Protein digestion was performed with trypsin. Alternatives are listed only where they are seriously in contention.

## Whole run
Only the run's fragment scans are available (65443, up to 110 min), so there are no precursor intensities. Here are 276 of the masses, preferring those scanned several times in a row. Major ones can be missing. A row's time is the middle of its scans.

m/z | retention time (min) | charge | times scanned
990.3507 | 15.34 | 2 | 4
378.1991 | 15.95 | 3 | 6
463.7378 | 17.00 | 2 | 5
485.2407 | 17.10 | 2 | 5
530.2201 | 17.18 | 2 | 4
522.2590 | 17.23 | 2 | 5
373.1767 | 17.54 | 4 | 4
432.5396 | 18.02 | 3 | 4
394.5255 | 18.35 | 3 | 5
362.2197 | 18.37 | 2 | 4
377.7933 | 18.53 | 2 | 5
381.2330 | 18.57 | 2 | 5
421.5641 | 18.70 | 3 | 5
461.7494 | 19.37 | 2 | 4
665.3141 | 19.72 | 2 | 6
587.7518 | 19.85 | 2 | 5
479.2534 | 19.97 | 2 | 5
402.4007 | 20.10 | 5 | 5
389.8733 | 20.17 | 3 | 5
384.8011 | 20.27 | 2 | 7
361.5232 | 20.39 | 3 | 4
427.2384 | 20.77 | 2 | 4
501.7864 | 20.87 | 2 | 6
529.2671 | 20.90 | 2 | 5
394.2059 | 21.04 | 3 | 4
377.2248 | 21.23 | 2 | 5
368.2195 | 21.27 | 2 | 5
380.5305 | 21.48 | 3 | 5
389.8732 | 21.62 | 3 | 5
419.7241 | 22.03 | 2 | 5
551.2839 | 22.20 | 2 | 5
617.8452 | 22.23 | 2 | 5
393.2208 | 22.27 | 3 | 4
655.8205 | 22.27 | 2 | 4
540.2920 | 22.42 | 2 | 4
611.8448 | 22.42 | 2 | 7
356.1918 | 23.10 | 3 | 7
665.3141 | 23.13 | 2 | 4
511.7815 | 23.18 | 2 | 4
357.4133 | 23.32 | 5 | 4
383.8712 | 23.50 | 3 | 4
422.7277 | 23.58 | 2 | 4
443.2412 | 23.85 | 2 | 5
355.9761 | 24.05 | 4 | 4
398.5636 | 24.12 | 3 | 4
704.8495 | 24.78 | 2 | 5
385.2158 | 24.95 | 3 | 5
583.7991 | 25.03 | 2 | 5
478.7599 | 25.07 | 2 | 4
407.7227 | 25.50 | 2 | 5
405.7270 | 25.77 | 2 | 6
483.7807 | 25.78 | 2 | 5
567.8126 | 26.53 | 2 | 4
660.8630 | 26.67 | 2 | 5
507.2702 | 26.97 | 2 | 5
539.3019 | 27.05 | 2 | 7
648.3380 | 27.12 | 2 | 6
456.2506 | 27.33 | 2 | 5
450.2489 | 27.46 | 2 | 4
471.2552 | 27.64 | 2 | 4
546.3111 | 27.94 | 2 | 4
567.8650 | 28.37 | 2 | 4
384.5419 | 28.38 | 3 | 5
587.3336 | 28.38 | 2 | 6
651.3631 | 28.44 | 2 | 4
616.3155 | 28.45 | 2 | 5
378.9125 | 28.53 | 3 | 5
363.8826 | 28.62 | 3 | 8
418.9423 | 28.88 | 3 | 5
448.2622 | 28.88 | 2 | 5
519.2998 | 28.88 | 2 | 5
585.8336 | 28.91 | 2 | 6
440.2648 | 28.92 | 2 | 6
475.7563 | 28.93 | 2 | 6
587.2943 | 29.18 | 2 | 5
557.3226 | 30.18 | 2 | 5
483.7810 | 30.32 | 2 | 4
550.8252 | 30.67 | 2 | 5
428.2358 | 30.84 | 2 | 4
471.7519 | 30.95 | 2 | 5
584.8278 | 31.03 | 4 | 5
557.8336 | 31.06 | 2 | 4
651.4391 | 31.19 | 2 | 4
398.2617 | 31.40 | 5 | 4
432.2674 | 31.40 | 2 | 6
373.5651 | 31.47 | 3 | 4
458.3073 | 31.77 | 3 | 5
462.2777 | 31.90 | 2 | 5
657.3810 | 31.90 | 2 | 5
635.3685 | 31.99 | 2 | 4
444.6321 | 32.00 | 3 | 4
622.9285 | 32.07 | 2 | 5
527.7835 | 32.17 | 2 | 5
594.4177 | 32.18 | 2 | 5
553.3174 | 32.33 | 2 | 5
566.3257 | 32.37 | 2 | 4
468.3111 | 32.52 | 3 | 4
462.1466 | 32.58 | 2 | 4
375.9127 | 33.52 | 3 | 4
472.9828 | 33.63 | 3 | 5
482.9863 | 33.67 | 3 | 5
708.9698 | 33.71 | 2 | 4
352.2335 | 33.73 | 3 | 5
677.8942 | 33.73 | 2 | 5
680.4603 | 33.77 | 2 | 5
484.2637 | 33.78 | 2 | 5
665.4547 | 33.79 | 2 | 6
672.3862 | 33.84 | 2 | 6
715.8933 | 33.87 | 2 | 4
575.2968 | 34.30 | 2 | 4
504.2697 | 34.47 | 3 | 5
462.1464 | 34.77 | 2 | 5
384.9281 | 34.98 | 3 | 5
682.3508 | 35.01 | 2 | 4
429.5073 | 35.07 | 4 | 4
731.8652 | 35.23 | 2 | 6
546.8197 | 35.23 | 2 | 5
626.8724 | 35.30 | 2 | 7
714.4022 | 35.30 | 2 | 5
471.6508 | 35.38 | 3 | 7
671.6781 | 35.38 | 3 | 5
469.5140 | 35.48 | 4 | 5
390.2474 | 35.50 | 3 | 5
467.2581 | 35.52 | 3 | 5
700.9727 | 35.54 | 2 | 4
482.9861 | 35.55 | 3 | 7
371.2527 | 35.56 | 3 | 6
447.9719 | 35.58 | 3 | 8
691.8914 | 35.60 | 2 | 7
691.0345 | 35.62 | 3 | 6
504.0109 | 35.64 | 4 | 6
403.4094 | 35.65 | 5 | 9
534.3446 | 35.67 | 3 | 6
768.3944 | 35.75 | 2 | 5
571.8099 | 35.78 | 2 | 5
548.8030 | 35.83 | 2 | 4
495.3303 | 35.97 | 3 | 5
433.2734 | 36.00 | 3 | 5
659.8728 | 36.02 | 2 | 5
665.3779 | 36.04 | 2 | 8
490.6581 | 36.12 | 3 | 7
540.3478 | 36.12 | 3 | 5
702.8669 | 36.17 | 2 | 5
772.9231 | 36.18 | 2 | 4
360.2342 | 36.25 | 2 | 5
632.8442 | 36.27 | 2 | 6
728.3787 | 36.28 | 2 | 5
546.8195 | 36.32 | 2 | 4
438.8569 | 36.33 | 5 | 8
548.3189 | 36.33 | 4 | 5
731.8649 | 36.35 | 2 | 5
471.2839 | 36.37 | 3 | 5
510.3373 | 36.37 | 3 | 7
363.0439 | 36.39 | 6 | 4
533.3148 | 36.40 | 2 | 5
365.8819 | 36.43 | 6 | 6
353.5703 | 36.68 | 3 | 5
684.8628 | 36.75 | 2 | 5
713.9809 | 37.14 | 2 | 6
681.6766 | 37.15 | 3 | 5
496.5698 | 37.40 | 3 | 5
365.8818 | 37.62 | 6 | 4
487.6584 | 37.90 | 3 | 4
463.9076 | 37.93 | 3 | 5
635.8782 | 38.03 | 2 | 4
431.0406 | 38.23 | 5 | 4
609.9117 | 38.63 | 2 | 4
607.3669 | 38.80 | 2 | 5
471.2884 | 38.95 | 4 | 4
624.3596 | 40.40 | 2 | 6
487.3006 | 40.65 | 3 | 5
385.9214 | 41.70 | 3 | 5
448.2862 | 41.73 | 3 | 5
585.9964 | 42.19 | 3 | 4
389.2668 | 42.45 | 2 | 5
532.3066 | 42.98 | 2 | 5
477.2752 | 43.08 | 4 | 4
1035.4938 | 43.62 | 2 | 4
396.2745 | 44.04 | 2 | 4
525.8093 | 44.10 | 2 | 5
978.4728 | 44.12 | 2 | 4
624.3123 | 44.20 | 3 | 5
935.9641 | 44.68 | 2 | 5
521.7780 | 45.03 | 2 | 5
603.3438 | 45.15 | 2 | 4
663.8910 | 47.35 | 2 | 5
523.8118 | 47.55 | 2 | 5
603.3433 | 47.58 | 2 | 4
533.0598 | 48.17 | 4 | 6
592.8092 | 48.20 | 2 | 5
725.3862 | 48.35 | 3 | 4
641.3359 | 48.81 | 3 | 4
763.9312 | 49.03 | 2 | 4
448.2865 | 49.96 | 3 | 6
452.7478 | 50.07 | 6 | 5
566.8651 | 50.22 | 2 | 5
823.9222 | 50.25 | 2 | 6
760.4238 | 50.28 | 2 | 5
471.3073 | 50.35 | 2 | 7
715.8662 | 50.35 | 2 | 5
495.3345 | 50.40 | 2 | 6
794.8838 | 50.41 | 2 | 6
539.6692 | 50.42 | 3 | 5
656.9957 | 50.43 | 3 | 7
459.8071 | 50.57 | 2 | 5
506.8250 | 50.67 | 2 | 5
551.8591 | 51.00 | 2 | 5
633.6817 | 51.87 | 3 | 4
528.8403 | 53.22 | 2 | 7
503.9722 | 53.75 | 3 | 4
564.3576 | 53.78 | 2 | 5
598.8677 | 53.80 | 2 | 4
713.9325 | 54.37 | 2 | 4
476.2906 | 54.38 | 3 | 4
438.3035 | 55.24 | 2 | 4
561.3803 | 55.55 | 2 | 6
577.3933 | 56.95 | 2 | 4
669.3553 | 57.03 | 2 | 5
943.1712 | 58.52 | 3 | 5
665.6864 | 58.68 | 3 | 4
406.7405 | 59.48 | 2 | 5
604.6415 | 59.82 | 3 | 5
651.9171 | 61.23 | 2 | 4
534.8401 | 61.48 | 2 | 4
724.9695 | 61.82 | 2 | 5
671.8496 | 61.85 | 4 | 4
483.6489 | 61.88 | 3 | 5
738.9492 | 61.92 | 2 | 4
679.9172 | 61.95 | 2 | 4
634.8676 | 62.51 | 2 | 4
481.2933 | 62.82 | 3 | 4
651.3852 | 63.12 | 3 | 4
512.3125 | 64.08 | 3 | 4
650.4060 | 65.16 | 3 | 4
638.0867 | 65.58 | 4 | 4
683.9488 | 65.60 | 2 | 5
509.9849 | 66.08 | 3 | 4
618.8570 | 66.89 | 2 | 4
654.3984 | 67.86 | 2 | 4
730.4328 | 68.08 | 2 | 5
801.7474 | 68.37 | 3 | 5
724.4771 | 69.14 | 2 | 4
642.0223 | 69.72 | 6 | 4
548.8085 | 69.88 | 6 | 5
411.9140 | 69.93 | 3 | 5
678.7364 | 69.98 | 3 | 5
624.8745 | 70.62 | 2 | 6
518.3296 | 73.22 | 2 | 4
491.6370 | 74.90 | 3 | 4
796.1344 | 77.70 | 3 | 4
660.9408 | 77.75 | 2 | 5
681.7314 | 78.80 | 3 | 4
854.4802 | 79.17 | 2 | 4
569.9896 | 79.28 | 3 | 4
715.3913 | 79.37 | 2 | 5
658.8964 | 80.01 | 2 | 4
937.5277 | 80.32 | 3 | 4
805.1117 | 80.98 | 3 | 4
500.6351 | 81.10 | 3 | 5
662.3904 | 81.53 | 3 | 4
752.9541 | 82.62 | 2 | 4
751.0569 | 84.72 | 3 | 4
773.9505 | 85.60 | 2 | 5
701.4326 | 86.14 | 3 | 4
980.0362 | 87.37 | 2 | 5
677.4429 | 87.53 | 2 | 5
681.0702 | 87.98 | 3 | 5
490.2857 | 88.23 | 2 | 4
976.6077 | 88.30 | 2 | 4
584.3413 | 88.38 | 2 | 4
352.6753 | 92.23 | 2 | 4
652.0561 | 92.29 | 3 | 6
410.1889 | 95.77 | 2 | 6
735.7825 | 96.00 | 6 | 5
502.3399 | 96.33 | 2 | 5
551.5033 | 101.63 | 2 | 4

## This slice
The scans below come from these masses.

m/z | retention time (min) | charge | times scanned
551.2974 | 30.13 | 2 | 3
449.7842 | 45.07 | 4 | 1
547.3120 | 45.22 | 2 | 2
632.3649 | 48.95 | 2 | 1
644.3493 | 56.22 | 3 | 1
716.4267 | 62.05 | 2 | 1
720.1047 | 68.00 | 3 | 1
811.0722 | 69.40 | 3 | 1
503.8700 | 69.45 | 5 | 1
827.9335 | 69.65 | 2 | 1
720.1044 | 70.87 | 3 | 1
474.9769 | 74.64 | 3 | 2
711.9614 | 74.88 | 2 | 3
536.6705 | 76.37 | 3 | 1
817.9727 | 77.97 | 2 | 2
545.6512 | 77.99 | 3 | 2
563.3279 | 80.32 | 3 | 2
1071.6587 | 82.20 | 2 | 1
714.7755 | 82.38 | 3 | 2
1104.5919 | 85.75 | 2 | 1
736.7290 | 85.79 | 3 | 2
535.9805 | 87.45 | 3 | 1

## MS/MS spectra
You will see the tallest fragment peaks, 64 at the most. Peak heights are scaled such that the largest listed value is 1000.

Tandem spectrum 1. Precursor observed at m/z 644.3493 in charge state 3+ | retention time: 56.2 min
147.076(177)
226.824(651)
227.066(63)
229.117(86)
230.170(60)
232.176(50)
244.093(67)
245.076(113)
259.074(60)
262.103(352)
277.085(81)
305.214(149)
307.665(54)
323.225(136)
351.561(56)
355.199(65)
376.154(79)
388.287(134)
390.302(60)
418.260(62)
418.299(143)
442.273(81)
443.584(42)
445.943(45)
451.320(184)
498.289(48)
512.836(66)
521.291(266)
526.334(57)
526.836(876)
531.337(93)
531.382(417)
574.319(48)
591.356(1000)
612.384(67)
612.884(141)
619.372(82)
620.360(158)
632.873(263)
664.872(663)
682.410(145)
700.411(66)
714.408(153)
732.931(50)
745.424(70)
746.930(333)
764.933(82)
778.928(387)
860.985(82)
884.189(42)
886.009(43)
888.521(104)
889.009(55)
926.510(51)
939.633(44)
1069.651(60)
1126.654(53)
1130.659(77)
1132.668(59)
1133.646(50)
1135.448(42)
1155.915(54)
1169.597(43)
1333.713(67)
Peak annotations: 147.076 (y1+), 229.117 (int(VE)), 244.093 (y2-H2O+), 245.076 (y2-NH3+), 259.074 (int(EM(ox)-H2O)), 262.103 (y2+), 277.085 (int(EM(ox))), 305.214 (whole tag), 376.154 (int(EM(ox)V)), 521.291 (b2+), 526.836 (b4++), 591.356 (b5++), 620.360 (b3+), 664.872 (b6++), 714.408 (b7++), 778.928 (b8++)
Ranking: {"(tmtpro)-TDVK(tmtpro)EM(ox)VELDQ": "99%"}

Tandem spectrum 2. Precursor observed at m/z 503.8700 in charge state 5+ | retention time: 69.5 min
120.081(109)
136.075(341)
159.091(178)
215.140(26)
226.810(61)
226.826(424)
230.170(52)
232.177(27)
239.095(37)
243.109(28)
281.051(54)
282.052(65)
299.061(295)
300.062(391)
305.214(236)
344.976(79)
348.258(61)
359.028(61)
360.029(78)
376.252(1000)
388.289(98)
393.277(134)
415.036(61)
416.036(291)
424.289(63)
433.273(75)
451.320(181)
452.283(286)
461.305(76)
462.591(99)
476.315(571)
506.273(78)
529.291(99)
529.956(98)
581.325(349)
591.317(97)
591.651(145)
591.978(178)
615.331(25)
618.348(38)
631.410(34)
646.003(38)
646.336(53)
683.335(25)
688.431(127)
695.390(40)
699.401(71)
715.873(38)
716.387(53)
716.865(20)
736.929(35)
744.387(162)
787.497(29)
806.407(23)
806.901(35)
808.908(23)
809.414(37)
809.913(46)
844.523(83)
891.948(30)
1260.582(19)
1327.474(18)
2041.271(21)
Peak annotations: nothing assigned
Ranking: none found

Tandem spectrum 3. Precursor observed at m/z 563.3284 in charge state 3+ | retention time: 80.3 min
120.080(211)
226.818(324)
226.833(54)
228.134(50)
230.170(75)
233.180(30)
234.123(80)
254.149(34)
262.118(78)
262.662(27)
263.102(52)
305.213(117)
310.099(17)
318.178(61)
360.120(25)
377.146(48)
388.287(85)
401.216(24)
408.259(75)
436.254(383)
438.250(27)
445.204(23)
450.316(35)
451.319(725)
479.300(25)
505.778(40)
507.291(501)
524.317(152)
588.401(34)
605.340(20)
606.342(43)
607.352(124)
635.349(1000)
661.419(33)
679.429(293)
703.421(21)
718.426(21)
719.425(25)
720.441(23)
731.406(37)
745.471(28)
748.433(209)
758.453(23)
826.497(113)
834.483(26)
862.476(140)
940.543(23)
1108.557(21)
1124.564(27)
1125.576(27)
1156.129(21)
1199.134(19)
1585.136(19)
Peak annotations: 120.080 (immonium F), 228.134 (int(LN)), 234.123 (int(NF-CO)), 262.118 (int(NF)), 263.102 (int(FD)), 305.213 (whole tag), 377.146 (int(NFD)), 408.259 (a1+), 436.254 (b1+), 451.319 (y1+), 479.300 (a2+), 507.291 (b2+), 607.352 (a3+), 635.349 (b3+), 661.419 (y3-H2O+), 679.429 (y3+), 720.441 (a4+), 731.406 (b4-NH3+), 748.433 (b4+), 826.497 (y4+), 834.483 (a5+), 862.476 (b5+), 940.543 (y5+), 1124.564 (b7+), 1125.576 (b7+ iso1)
Ranking: {"(tmtpro)-MAQLNFDLK(tmtpro)": "99%"}

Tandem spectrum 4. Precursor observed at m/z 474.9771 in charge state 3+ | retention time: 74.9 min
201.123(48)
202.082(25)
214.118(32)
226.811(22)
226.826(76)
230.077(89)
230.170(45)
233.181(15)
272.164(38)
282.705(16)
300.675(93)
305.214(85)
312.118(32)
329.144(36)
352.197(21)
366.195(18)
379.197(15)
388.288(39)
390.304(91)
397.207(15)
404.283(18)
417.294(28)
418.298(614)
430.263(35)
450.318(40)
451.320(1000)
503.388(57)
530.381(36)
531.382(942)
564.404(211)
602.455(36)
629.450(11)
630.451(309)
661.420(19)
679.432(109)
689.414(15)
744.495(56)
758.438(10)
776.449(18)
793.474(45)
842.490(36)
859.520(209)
Peak annotations: 202.082 (int(ND-CO)), 214.118 (int(VN)), 230.077 (int(ND)), 282.705 (y2++), 305.214 (whole tag), 329.144 (int(VND)), 390.304 (a1+), 418.298 (b1+), 451.320 (y1+), 503.388 (a2+), 531.382 (b2+), 564.404 (y2+), 602.455 (a3+), 630.451 (b3+), 661.420 (y3-H2O+), 679.432 (y3+), 744.495 (b4+), 776.449 (y4-NH3+), 793.474 (y4+), 842.490 (b5-NH3+), 859.520 (b5+)
Ranking: {"(tmtpro)-LLVNDLK(tmtpro)": "99%"}

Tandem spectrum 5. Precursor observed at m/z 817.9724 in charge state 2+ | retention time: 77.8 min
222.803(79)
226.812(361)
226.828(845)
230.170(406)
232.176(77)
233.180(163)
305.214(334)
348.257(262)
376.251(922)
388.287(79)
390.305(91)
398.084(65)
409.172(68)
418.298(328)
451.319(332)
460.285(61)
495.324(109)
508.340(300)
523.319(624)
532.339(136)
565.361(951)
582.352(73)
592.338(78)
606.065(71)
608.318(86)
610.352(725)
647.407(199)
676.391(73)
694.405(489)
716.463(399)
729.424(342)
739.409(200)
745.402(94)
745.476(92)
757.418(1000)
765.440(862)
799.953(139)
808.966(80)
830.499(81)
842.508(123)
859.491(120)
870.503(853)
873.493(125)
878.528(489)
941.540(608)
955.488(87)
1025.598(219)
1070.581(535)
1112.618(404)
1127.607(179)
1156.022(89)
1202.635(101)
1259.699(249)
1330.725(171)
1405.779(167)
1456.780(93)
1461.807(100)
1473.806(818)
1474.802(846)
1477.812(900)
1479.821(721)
Peak annotations: 305.214 (whole tag), 348.257 (a1+), 376.251 (b1+), 451.319 (y1+), 495.324 (a2+), 508.340 (y2+), 523.319 (b2+), 565.361 (y3+), 582.352 (a3+), 592.338 (b3-H2O+), 610.352 (b3+), 676.391 (y4-H2O+), 694.405 (y4+), 729.424 (a4+), 739.409 (b4-H2O+), 757.418 (b4+), 765.440 (y5+), 808.966 (prec-H2O++), 842.508 (a5+), 870.503 (b5+), 878.528 (y6+), 941.540 (b6+), 1025.598 (y7+), 1070.581 (b7+), 1112.618 (y8+), 1127.607 (b8+), 1259.699 (y9+)
Ranking: {"(tmtpro)-AFSFIAEGGK(tmtpro)": "99%"}

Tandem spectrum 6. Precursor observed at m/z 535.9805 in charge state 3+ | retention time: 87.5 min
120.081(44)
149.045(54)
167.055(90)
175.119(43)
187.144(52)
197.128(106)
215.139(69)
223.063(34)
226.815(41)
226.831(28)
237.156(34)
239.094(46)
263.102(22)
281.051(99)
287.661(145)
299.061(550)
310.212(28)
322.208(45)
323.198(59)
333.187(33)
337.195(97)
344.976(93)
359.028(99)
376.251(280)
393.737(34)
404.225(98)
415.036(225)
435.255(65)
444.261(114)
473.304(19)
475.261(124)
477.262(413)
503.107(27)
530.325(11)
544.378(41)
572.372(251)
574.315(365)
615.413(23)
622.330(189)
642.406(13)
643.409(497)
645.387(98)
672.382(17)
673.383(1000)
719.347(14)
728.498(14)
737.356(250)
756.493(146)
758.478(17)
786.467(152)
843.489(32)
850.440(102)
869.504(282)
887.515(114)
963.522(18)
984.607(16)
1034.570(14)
Peak annotations: 120.081 (immonium F), 175.119 (y1+), 333.187 (y3+), 376.251 (b1+), 404.225 (y4+), 473.304 (b2+), 475.261 (y5+), 544.378 (a3+), 572.372 (b3+), 615.413 (a4+), 622.330 (y6+), 643.409 (b4+), 719.347 (y7-H2O+), 728.498 (a5+), 737.356 (y7+), 756.493 (b5+), 850.440 (y8+), 963.522 (y9+), 984.607 (b7+), 1034.570 (y10+)
Ranking: {"(tmtpro)-APVALLDFAASAR": "99%"}

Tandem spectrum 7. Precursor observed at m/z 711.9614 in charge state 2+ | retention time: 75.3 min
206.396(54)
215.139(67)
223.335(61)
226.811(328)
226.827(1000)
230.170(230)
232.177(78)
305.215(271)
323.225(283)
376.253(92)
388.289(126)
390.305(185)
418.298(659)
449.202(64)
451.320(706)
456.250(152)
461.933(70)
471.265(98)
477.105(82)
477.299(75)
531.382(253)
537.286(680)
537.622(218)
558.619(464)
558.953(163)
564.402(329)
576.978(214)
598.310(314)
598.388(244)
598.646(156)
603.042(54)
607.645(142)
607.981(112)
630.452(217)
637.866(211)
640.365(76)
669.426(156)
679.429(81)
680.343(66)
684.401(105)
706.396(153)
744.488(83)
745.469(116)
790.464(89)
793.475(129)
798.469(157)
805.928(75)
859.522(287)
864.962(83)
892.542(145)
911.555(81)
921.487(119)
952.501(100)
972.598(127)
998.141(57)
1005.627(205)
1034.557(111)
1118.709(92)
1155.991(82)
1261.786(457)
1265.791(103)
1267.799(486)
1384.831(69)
Same neutral mass as scan 4, in a different charge state and at about the same time. The peaks in common include that scan's b2+, b3+, b4+, b5+, y1+, y2+, y3+ and y4+.
Peak annotations: 305.215 (whole tag), 390.305 (a1+), 418.298 (b1+), 451.320 (y1+), 531.382 (b2+), 564.402 (y2+), 630.452 (b3+), 679.429 (y3+), 744.488 (b4+), 793.475 (y4+), 859.522 (b5+), 892.542 (y5+), 972.598 (b6+), 1005.627 (y6+)
Ranking: {"(tmtpro)-LLVNDLK(tmtpro)": "99%"}

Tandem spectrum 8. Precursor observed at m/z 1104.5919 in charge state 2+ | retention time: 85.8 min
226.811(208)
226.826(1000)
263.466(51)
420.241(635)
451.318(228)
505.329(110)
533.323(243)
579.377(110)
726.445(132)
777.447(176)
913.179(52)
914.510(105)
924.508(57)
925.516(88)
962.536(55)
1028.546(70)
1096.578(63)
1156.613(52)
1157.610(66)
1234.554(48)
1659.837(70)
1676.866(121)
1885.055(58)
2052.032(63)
Peak annotations: 420.241 (b1+), 451.318 (y1+), 505.329 (a2+), 533.323 (b2+), 579.377 (y2+), 726.445 (y3+), 777.447 (b4+), 914.510 (y5+), 924.508 (b5+), 1028.546 (y6+), 1156.613 (y7+), 1157.610 (y7+ iso1)
Ranking: {"(tmtpro)-DIPFFQQNGMFQK(tmtpro)": "99%"}

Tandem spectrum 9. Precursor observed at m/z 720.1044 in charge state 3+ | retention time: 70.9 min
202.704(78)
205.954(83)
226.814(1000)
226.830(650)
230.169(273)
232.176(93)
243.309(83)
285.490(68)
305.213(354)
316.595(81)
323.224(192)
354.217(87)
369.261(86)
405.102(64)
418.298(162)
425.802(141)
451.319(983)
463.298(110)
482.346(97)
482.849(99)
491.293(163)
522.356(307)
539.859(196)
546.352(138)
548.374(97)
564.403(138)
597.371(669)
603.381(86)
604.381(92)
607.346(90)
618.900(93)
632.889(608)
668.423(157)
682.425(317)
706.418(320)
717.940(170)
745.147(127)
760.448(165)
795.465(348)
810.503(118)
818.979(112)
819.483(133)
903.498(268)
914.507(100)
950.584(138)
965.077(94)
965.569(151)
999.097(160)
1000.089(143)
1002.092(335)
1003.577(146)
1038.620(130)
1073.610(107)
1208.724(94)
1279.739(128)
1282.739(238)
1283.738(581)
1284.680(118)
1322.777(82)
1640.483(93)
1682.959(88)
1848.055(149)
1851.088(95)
Peak annotations: 305.213 (whole tag), 369.261 (b1++), 425.802 (b2++), 451.319 (y1+), 482.346 (b3++), 482.849 (b3++ iso1), 522.356 (y2+), 539.859 (b4++), 597.371 (b5++), 632.889 (b6++), 682.425 (b7++), 706.418 (y3-H2O+), 717.940 (b8++), 795.465 (y4+), 818.979 (b9++), 819.483 (b9++ iso1), 965.569 (y6+)
Ranking: {"(tmtpro)-K(tmtpro)LIDDAVAW(ox)AK(tmtpro)": "90%"}

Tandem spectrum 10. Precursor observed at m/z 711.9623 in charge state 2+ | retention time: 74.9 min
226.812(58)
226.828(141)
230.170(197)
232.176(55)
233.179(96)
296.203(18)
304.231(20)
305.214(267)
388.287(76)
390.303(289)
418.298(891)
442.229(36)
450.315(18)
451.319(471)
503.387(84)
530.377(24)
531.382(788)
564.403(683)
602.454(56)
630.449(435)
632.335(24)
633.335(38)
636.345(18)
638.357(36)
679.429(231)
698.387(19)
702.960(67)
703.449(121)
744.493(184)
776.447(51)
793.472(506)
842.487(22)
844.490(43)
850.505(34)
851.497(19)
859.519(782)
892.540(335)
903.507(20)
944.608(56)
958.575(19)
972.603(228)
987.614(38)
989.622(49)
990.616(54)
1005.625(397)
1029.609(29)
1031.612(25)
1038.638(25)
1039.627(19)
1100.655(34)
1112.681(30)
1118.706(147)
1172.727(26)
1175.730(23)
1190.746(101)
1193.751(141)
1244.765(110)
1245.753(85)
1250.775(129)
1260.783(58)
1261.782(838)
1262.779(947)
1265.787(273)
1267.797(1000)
Same neutral mass as scan 4, in a different charge state and at about the same time. Shared peaks include that scan's b2+, b3+, b4+, b5+, y1+, y2+, y3+ and y4+.
Peak annotations: 305.214 (whole tag), 390.303 (a1+), 418.298 (b1+), 442.229 (int(LVND)), 451.319 (y1+), 503.387 (a2+), 531.382 (b2+), 564.403 (y2+), 602.454 (a3+), 630.449 (b3+), 679.429 (y3+), 702.960 (prec-H2O++), 703.449 (prec-NH3++), 744.493 (b4+), 776.447 (y4-NH3+), 793.472 (y4+), 842.487 (b5-NH3+), 859.519 (b5+), 892.540 (y5+), 944.608 (a6+), 972.603 (b6+), 987.614 (y6-H2O+), 1005.625 (y6+)
Ranking: {"(tmtpro)-LLVNDLK(tmtpro)": "99%"}

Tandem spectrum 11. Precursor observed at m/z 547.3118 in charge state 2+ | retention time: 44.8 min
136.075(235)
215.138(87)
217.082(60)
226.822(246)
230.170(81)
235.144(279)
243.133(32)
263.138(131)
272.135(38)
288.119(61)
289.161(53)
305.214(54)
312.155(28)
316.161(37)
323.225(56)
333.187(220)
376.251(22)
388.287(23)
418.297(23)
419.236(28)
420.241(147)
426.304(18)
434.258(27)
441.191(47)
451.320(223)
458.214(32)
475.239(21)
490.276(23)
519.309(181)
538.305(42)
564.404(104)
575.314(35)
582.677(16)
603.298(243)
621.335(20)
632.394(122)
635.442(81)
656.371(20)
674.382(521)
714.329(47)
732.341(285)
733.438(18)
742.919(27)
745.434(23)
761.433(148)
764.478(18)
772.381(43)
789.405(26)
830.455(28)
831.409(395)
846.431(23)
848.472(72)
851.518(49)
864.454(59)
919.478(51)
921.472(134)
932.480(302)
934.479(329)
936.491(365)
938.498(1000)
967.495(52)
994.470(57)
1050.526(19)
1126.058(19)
Peak annotations: 288.119 (int(ESA)), 305.214 (whole tag), 316.161 (y3-NH3+), 333.187 (y3+), 420.241 (b1+), 519.309 (b2+), 538.305 (prec-H2O++), 575.314 (y5+), 632.394 (b3+), 656.371 (y6-H2O+), 674.382 (y6+), 733.438 (a4+), 761.433 (b4+), 830.455 (b5-H2O+), 848.472 (b5+)
Ranking: {"(tmtpro)-DVLESAR": "90%"}

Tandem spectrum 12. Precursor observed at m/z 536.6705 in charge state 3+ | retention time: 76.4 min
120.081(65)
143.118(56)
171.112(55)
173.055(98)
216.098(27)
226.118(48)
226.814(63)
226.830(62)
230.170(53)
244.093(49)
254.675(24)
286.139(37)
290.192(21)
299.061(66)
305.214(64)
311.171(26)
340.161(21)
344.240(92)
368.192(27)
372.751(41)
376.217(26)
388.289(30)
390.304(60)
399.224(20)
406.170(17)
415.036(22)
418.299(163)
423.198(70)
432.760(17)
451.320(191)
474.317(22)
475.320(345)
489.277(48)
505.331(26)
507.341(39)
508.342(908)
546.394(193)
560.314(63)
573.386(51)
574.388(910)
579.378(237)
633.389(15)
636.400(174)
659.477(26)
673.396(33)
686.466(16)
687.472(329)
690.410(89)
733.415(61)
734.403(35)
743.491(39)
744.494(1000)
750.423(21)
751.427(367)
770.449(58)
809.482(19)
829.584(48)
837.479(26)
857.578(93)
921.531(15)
Peak annotations: 143.118 (int(LG-CO)), 171.112 (int(LG)), 173.055 (int(N(deam)G)), 244.093 (int(N(deam)GA)), 254.675 (y2++), 286.139 (int(GLN(deam))), 290.192 (y3++), 305.214 (whole tag), 376.217 (y5++), 390.304 (a1+), 399.224 (int(LGLN(deam))), 418.299 (b1+), 432.760 (y6++), 451.320 (y1+), 475.320 (b2+), 508.342 (y2+), 546.394 (a3+), 574.388 (b3+), 579.378 (y3+), 636.400 (y4+), 659.477 (a4+), 687.472 (b4+), 734.403 (y5-NH3+), 744.494 (b5+), 751.427 (y5+), 829.584 (a6+), 857.578 (b6+), 921.531 (y7+)
Ranking: {"(tmtpro)-IGVLGLN(deam)GAGK(tmtpro)": "99%"}

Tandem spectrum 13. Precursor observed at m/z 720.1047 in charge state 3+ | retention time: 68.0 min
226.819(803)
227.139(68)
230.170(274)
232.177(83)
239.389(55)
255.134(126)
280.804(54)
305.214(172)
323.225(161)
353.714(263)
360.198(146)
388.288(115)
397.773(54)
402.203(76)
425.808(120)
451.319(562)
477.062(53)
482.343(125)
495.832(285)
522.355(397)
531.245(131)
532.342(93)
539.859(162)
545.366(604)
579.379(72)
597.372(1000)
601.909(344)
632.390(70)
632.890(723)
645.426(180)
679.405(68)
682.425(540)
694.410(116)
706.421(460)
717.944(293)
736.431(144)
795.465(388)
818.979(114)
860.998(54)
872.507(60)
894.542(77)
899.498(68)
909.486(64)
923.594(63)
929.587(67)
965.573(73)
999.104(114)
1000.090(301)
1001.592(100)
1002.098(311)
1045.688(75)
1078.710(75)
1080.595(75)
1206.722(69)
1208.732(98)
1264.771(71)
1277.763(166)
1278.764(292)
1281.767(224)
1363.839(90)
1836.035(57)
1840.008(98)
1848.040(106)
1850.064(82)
The same precursor as scan 9, but 3 min earlier. Shared peaks include scan 9's b6++, b7++, b8++, b9++, y1+, y2+, y4+ and y6+.
Peak annotations: 305.214 (whole tag), 425.808 (b2++), 451.319 (y1+), 482.343 (b3++), 522.355 (y2+), 539.859 (b4++), 597.372 (b5++), 632.890 (b6++), 682.425 (b7++), 706.421 (y3-H2O+), 717.944 (b8++), 795.465 (y4+), 818.979 (b9++), 894.542 (y5+), 965.573 (y6+), 1078.710 (b4+), 1080.595 (y7+), 1264.771 (b6+), 1363.839 (b7+)
Ranking: {"(tmtpro)-K(tmtpro)LIDDAVAW(ox)AK(tmtpro)": "90%"}

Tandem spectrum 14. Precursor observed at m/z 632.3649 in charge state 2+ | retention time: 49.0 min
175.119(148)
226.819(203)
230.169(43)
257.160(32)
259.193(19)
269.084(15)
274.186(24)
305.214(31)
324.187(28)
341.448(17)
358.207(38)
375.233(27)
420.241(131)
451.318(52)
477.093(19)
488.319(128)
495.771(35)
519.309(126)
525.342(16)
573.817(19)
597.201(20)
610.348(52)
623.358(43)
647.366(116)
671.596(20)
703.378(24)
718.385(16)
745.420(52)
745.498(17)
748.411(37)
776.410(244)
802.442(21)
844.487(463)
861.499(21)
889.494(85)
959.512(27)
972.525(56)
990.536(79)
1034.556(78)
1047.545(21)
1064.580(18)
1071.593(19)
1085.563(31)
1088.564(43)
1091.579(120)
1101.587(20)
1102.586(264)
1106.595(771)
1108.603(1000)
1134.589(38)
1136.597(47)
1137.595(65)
Peak annotations: 175.119 (y1+), 257.160 (y2-NH3+), 274.186 (y2+), 305.214 (whole tag), 358.207 (y3-NH3+), 375.233 (y3+), 420.241 (b1+), 488.319 (y4+), 519.309 (b2+), 623.358 (prec-H2O++), 647.366 (b3+), 745.420 (y6+), 748.411 (a4+), 776.410 (b4+), 844.487 (y7+), 861.499 (a5+), 889.494 (b5+), 972.525 (b6-H2O+), 990.536 (b6+), 1071.593 (b7-H2O+)
Ranking: {"(tmtpro)-DVQEITVR": "98%"}

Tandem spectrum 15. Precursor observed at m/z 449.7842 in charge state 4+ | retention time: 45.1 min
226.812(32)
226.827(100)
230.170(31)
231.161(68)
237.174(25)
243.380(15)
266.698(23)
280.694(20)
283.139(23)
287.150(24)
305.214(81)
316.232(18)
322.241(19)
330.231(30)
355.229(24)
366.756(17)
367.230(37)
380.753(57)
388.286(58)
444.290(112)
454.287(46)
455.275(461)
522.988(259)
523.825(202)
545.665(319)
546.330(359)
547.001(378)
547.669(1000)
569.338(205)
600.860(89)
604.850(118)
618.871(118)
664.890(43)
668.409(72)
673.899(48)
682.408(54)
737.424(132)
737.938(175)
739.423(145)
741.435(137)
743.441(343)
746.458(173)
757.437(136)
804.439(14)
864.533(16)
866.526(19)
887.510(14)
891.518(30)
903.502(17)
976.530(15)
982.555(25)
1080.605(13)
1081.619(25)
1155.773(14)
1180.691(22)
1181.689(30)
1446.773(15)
Peak annotations: 231.161 (b1++), 280.694 (b2++), 305.214 (whole tag), 330.231 (b3++), 355.229 (b6+++), 367.230 (y4++), 380.753 (b4++), 454.287 (b5++), 523.825 (b6-NH3++), 569.338 (y7++), 600.860 (b8-NH3++), 618.871 (y8++), 664.890 (b9-NH3++), 668.409 (y9++)
Ranking: {"(tmtpro)-RVVTFRPGQK(tmtpro)": "99%"}

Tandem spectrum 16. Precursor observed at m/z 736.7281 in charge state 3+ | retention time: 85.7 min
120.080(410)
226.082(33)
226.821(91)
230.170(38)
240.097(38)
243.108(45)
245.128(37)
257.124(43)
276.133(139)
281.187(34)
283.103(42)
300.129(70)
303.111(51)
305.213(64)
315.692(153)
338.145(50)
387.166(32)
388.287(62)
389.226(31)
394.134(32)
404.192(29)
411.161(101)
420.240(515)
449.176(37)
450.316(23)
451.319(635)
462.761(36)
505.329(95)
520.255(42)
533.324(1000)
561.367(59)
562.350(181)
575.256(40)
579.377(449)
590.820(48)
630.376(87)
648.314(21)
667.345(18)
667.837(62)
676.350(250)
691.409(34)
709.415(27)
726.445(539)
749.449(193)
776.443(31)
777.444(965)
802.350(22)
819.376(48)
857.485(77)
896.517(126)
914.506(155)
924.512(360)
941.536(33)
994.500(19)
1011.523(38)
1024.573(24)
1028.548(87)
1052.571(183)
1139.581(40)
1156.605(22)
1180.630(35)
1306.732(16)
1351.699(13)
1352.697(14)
Same neutral mass as scan 8, in a different charge state and at about the same time. Recurring here: that scan's b4+, b5+, y1+, y2+, y3+, y5+, y6+ and y7+.
Peak annotations: 120.080 (immonium F), 243.108 (int(QN)), 245.128 (int(PF)), 257.124 (int(QQ)), 276.133 (int(FQ)), 300.129 (int(QNG)), 303.111 (int(NGM)), 305.213 (whole tag), 404.192 (int(FQQ)), 420.240 (b1+), 451.319 (y1+), 505.329 (a2+), 520.255 (int(PFFQ)), 533.324 (b2+), 561.367 (y2-H2O+), 562.350 (y2-NH3+), 579.377 (y2+), 630.376 (b3+), 648.314 (int(PFFQQ)), 709.415 (y3-NH3+), 726.445 (y3+), 749.449 (a4+), 777.444 (b4+), 857.485 (y4+), 896.517 (a5+), 914.506 (y5+), 924.512 (b5+), 1011.523 (y6-NH3+), 1024.573 (a6+), 1028.548 (y6+), 1052.571 (b6+), 1139.581 (y7-NH3+), 1156.605 (y7+), 1180.630 (b7+), 1351.699 (b9+), 1352.697 (b9+ iso1)
Ranking: {"(tmtpro)-DIPFFQQNGMFQK(tmtpro)": "99%"}

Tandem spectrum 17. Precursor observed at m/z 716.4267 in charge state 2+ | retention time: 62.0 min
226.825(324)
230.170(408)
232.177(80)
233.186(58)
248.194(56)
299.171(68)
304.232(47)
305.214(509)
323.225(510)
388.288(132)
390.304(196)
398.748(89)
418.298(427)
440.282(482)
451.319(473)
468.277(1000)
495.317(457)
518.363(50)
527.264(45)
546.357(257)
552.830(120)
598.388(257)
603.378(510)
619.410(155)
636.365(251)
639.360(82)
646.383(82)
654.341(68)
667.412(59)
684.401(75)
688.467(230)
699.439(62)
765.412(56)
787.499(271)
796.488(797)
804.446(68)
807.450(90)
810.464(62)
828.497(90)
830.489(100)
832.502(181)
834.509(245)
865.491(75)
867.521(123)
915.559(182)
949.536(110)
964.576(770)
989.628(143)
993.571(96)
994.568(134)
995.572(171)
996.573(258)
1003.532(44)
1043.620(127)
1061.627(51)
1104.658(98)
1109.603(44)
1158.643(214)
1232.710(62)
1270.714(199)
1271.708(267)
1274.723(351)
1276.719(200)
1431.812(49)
Peak annotations: 305.214 (whole tag), 398.748 (y4++), 440.282 (a1+), 451.319 (y1+), 468.277 (b1+), 598.388 (y2+), 636.365 (b3+), 699.439 (y3+), 796.488 (y4+), 867.521 (y5+), 964.576 (y6+)
Ranking: {"(tmtpro)-YPAPTFK(tmtpro)": "99%"}

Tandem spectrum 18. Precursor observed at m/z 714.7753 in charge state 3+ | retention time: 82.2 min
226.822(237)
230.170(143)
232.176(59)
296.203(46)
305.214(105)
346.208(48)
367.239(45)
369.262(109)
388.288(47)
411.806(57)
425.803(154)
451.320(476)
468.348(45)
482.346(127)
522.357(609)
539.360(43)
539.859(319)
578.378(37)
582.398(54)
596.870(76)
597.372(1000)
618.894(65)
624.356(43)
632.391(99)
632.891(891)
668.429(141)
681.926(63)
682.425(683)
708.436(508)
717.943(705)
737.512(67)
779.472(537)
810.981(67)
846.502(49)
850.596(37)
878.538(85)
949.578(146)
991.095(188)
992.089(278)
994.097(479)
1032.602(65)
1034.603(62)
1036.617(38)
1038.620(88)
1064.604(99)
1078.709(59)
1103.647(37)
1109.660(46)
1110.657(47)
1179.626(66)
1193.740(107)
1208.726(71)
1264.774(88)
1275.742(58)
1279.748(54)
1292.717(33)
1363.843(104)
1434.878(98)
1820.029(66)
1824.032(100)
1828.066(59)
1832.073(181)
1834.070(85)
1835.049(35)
Relative to scan 9, the neutral mass is about 15.99 Da lighter. Recurring here: scan 9's b3++, b4++, b5++, b6++, b7++, b8++, y1+ and y2+. Shifted by that mass, divided by the ion's charge: scan 9's b9++ to 810.981, y4+ to 779.472, y6+ to 949.578.
Peak annotations: 305.214 (whole tag), 346.208 (y3-NH3++), 369.262 (b1++), 425.803 (b2++), 451.320 (y1+), 482.346 (b3++), 522.357 (y2+), 539.859 (b4++), 597.372 (b5++), 632.891 (b6++), 682.425 (b7++), 708.436 (y3+), 717.943 (b8++), 737.512 (b1+), 779.472 (y4+), 810.981 (b9++), 846.502 (b10++), 850.596 (b2+), 878.538 (y5+), 949.578 (y6+), 1064.604 (y7+), 1078.709 (b4+), 1179.626 (y8+), 1193.740 (b5+), 1264.774 (b6+), 1292.717 (y9+), 1363.843 (b7+), 1434.878 (b8+)
Ranking: {"(tmtpro)-K(tmtpro)LIDDAVAWAK(tmtpro)": "99%"}

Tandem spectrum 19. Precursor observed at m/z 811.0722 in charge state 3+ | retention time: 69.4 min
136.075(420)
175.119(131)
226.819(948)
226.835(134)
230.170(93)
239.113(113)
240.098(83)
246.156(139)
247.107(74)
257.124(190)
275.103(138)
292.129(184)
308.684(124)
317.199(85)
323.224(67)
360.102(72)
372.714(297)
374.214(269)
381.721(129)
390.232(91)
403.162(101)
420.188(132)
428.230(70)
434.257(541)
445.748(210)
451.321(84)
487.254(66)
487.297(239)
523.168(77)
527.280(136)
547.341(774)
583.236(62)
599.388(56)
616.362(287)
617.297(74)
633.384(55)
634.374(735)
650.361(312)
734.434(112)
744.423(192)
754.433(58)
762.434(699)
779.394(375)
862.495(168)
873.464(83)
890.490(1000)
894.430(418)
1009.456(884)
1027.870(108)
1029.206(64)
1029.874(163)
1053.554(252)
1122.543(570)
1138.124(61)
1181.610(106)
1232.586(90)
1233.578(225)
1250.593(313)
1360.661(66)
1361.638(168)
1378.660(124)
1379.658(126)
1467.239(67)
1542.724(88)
Peak annotations: 136.075 (immonium Y), 175.119 (y1+), 246.156 (y2+), 257.124 (int(QQ)), 292.129 (int(QY)), 360.102 (int(DDE)), 374.214 (y3+), 420.188 (int(QQY)), 434.257 (b1+), 487.297 (y4+), 523.168 (int(DDEY)), 547.341 (b2+), 616.362 (b3-H2O+), 634.374 (b3+), 650.361 (y5+), 734.434 (a4+), 744.423 (b4-H2O+), 762.434 (b4+), 862.495 (a5+), 873.464 (b5-NH3+), 890.490 (b5+), 894.430 (y7+), 1009.456 (y8+), 1053.554 (b6+), 1122.543 (y9+), 1181.610 (b7+), 1232.586 (y10-H2O+), 1233.578 (y10-NH3+), 1250.593 (y10+), 1361.638 (y11-NH3+), 1378.660 (y11+), 1379.658 (y11+ iso1)
Ranking: {"(tmtpro)-ELSQQYQQLDDEYLQAR": "99%"}

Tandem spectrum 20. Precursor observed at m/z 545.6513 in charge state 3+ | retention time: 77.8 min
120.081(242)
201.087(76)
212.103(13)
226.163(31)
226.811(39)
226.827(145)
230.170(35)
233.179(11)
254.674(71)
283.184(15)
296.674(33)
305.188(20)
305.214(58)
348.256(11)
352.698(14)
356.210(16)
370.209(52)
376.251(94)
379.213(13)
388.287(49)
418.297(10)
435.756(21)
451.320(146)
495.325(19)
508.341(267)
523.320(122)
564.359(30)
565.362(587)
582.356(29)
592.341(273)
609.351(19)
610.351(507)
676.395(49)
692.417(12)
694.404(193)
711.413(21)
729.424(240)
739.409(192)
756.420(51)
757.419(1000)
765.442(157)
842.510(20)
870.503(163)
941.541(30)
The same neutral mass as scan 5, in a different charge state and at about the same time. Shared peaks include scan 5's b4+, b5+, b6+, y1+, y2+, y3+, y4+ and y5+.
Peak annotations: 120.081 (immonium F), 201.087 (int(AE)), 226.163 (y1++), 254.674 (y2++), 283.184 (y3++), 305.214 (whole tag), 348.256 (a1+), 376.251 (b1+), 451.320 (y1+), 495.325 (a2+), 508.341 (y2+), 523.320 (b2+), 565.362 (y3+), 582.356 (a3+), 592.341 (b3-H2O+), 610.351 (b3+), 676.395 (y4-H2O+), 694.404 (y4+), 729.424 (a4+), 739.409 (b4-H2O+), 757.419 (b4+), 765.442 (y5+), 842.510 (a5+), 870.503 (b5+), 941.541 (b6+)
Ranking: {"(tmtpro)-AFSFIAEGGK(tmtpro)": "99%"}

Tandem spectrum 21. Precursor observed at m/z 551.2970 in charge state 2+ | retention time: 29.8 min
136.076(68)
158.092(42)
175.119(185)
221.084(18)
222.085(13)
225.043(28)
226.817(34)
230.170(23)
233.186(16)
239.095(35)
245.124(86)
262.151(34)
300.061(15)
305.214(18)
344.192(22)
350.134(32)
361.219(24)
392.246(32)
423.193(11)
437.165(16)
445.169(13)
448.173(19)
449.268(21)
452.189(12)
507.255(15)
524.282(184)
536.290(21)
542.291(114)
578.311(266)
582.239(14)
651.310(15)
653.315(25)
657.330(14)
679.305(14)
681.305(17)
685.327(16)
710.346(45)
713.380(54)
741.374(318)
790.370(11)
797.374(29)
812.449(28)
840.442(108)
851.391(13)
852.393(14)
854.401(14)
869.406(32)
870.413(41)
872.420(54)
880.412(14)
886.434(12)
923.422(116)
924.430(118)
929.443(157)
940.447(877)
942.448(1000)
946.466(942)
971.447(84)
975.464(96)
Peak annotations: 136.076 (immonium Y), 158.092 (y1-NH3+), 175.119 (y1+), 245.124 (y2-NH3+), 262.151 (y2+), 305.214 (whole tag), 344.192 (y3-NH3+), 350.134 (int(GEY)), 361.219 (y3+), 392.246 (b1+), 449.268 (b2+), 507.255 (y4-NH3+), 524.282 (y4+), 542.291 (prec-H2O++), 578.311 (b3+), 710.346 (y6+), 713.380 (a4+), 741.374 (b4+), 812.449 (a5+), 840.442 (b5+)
Ranking: {"(tmtpro)-SGEYVSR": "99%"}

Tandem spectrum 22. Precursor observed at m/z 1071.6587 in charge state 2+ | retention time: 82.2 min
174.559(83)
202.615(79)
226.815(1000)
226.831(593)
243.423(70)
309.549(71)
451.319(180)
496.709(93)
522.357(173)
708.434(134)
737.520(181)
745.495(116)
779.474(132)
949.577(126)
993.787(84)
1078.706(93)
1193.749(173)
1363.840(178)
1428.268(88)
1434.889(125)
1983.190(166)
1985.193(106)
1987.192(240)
The same neutral mass as scan 18, in a different charge state and at about the same time. Recurring here: scan 18's b5+, b7+, b8+, y1+, y2+, y3+, y4+ and y6+.
Peak annotations: 451.319 (y1+), 522.357 (y2+), 708.434 (y3+), 737.520 (b1+), 779.474 (y4+), 949.577 (y6+), 1078.706 (b4+), 1193.749 (b5+), 1363.840 (b7+), 1434.889 (b8+)
Ranking: {"(tmtpro)-K(tmtpro)LIDDAVAWAK(tmtpro)": "99%"}

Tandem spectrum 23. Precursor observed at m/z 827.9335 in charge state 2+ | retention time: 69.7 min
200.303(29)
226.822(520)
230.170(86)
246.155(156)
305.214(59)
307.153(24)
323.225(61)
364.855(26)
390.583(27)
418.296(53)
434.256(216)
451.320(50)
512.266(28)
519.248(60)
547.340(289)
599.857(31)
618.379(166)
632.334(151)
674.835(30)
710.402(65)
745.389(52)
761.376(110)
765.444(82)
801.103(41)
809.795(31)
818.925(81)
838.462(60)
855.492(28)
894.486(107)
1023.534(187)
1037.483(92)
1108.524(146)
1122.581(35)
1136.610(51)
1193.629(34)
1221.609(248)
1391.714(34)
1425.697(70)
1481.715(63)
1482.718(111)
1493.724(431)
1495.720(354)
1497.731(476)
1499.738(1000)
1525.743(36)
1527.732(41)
Peak annotations: 246.155 (y2+), 305.214 (whole tag), 434.256 (b1+), 519.248 (y5+), 547.340 (b2+), 618.379 (b3+), 632.334 (y6+), 761.376 (y7+), 765.444 (b4+), 818.925 (prec-H2O++), 894.486 (b5+), 1023.534 (b6+), 1037.483 (y9+), 1108.524 (y10+), 1136.610 (b7+), 1193.629 (b8+), 1221.609 (y11+), 1391.714 (b10-H2O+)
Ranking: {"(tmtpro)-EIAFEELGSQ(deam)AR": "98%"}

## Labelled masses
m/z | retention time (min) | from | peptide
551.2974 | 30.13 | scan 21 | (tmtpro)-SGEYVSR
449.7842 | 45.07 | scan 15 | (tmtpro)-RVVTFRPGQK(tmtpro)
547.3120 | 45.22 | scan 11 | (tmtpro)-DVLESAR
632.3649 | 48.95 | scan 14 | (tmtpro)-DVQEITVR
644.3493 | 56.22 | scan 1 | (tmtpro)-TDVK(tmtpro)EM(ox)VELDQ
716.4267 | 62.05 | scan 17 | (tmtpro)-YPAPTFK(tmtpro)
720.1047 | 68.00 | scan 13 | (tmtpro)-K(tmtpro)LIDDAVAW(ox)AK(tmtpro)
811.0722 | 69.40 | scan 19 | (tmtpro)-ELSQQYQQLDDEYLQAR
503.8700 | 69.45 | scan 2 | not assigned
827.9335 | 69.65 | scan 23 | (tmtpro)-EIAFEELGSQ(deam)AR
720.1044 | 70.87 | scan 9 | (tmtpro)-K(tmtpro)LIDDAVAW(ox)AK(tmtpro)
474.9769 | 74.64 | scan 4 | (tmtpro)-LLVNDLK(tmtpro)
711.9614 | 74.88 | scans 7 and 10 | (tmtpro)-LLVNDLK(tmtpro)
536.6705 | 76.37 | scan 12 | (tmtpro)-IGVLGLN(deam)GAGK(tmtpro)
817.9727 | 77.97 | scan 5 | (tmtpro)-AFSFIAEGGK(tmtpro)
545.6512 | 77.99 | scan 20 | (tmtpro)-AFSFIAEGGK(tmtpro)
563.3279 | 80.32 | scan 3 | (tmtpro)-MAQLNFDLK(tmtpro)
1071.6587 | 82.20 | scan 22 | (tmtpro)-K(tmtpro)LIDDAVAWAK(tmtpro)
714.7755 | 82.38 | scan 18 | (tmtpro)-K(tmtpro)LIDDAVAWAK(tmtpro)
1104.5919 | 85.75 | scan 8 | (tmtpro)-DIPFFQQNGMFQK(tmtpro)
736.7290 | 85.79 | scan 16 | (tmtpro)-DIPFFQQNGMFQK(tmtpro)
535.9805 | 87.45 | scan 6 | (tmtpro)-APVALLDFAASAR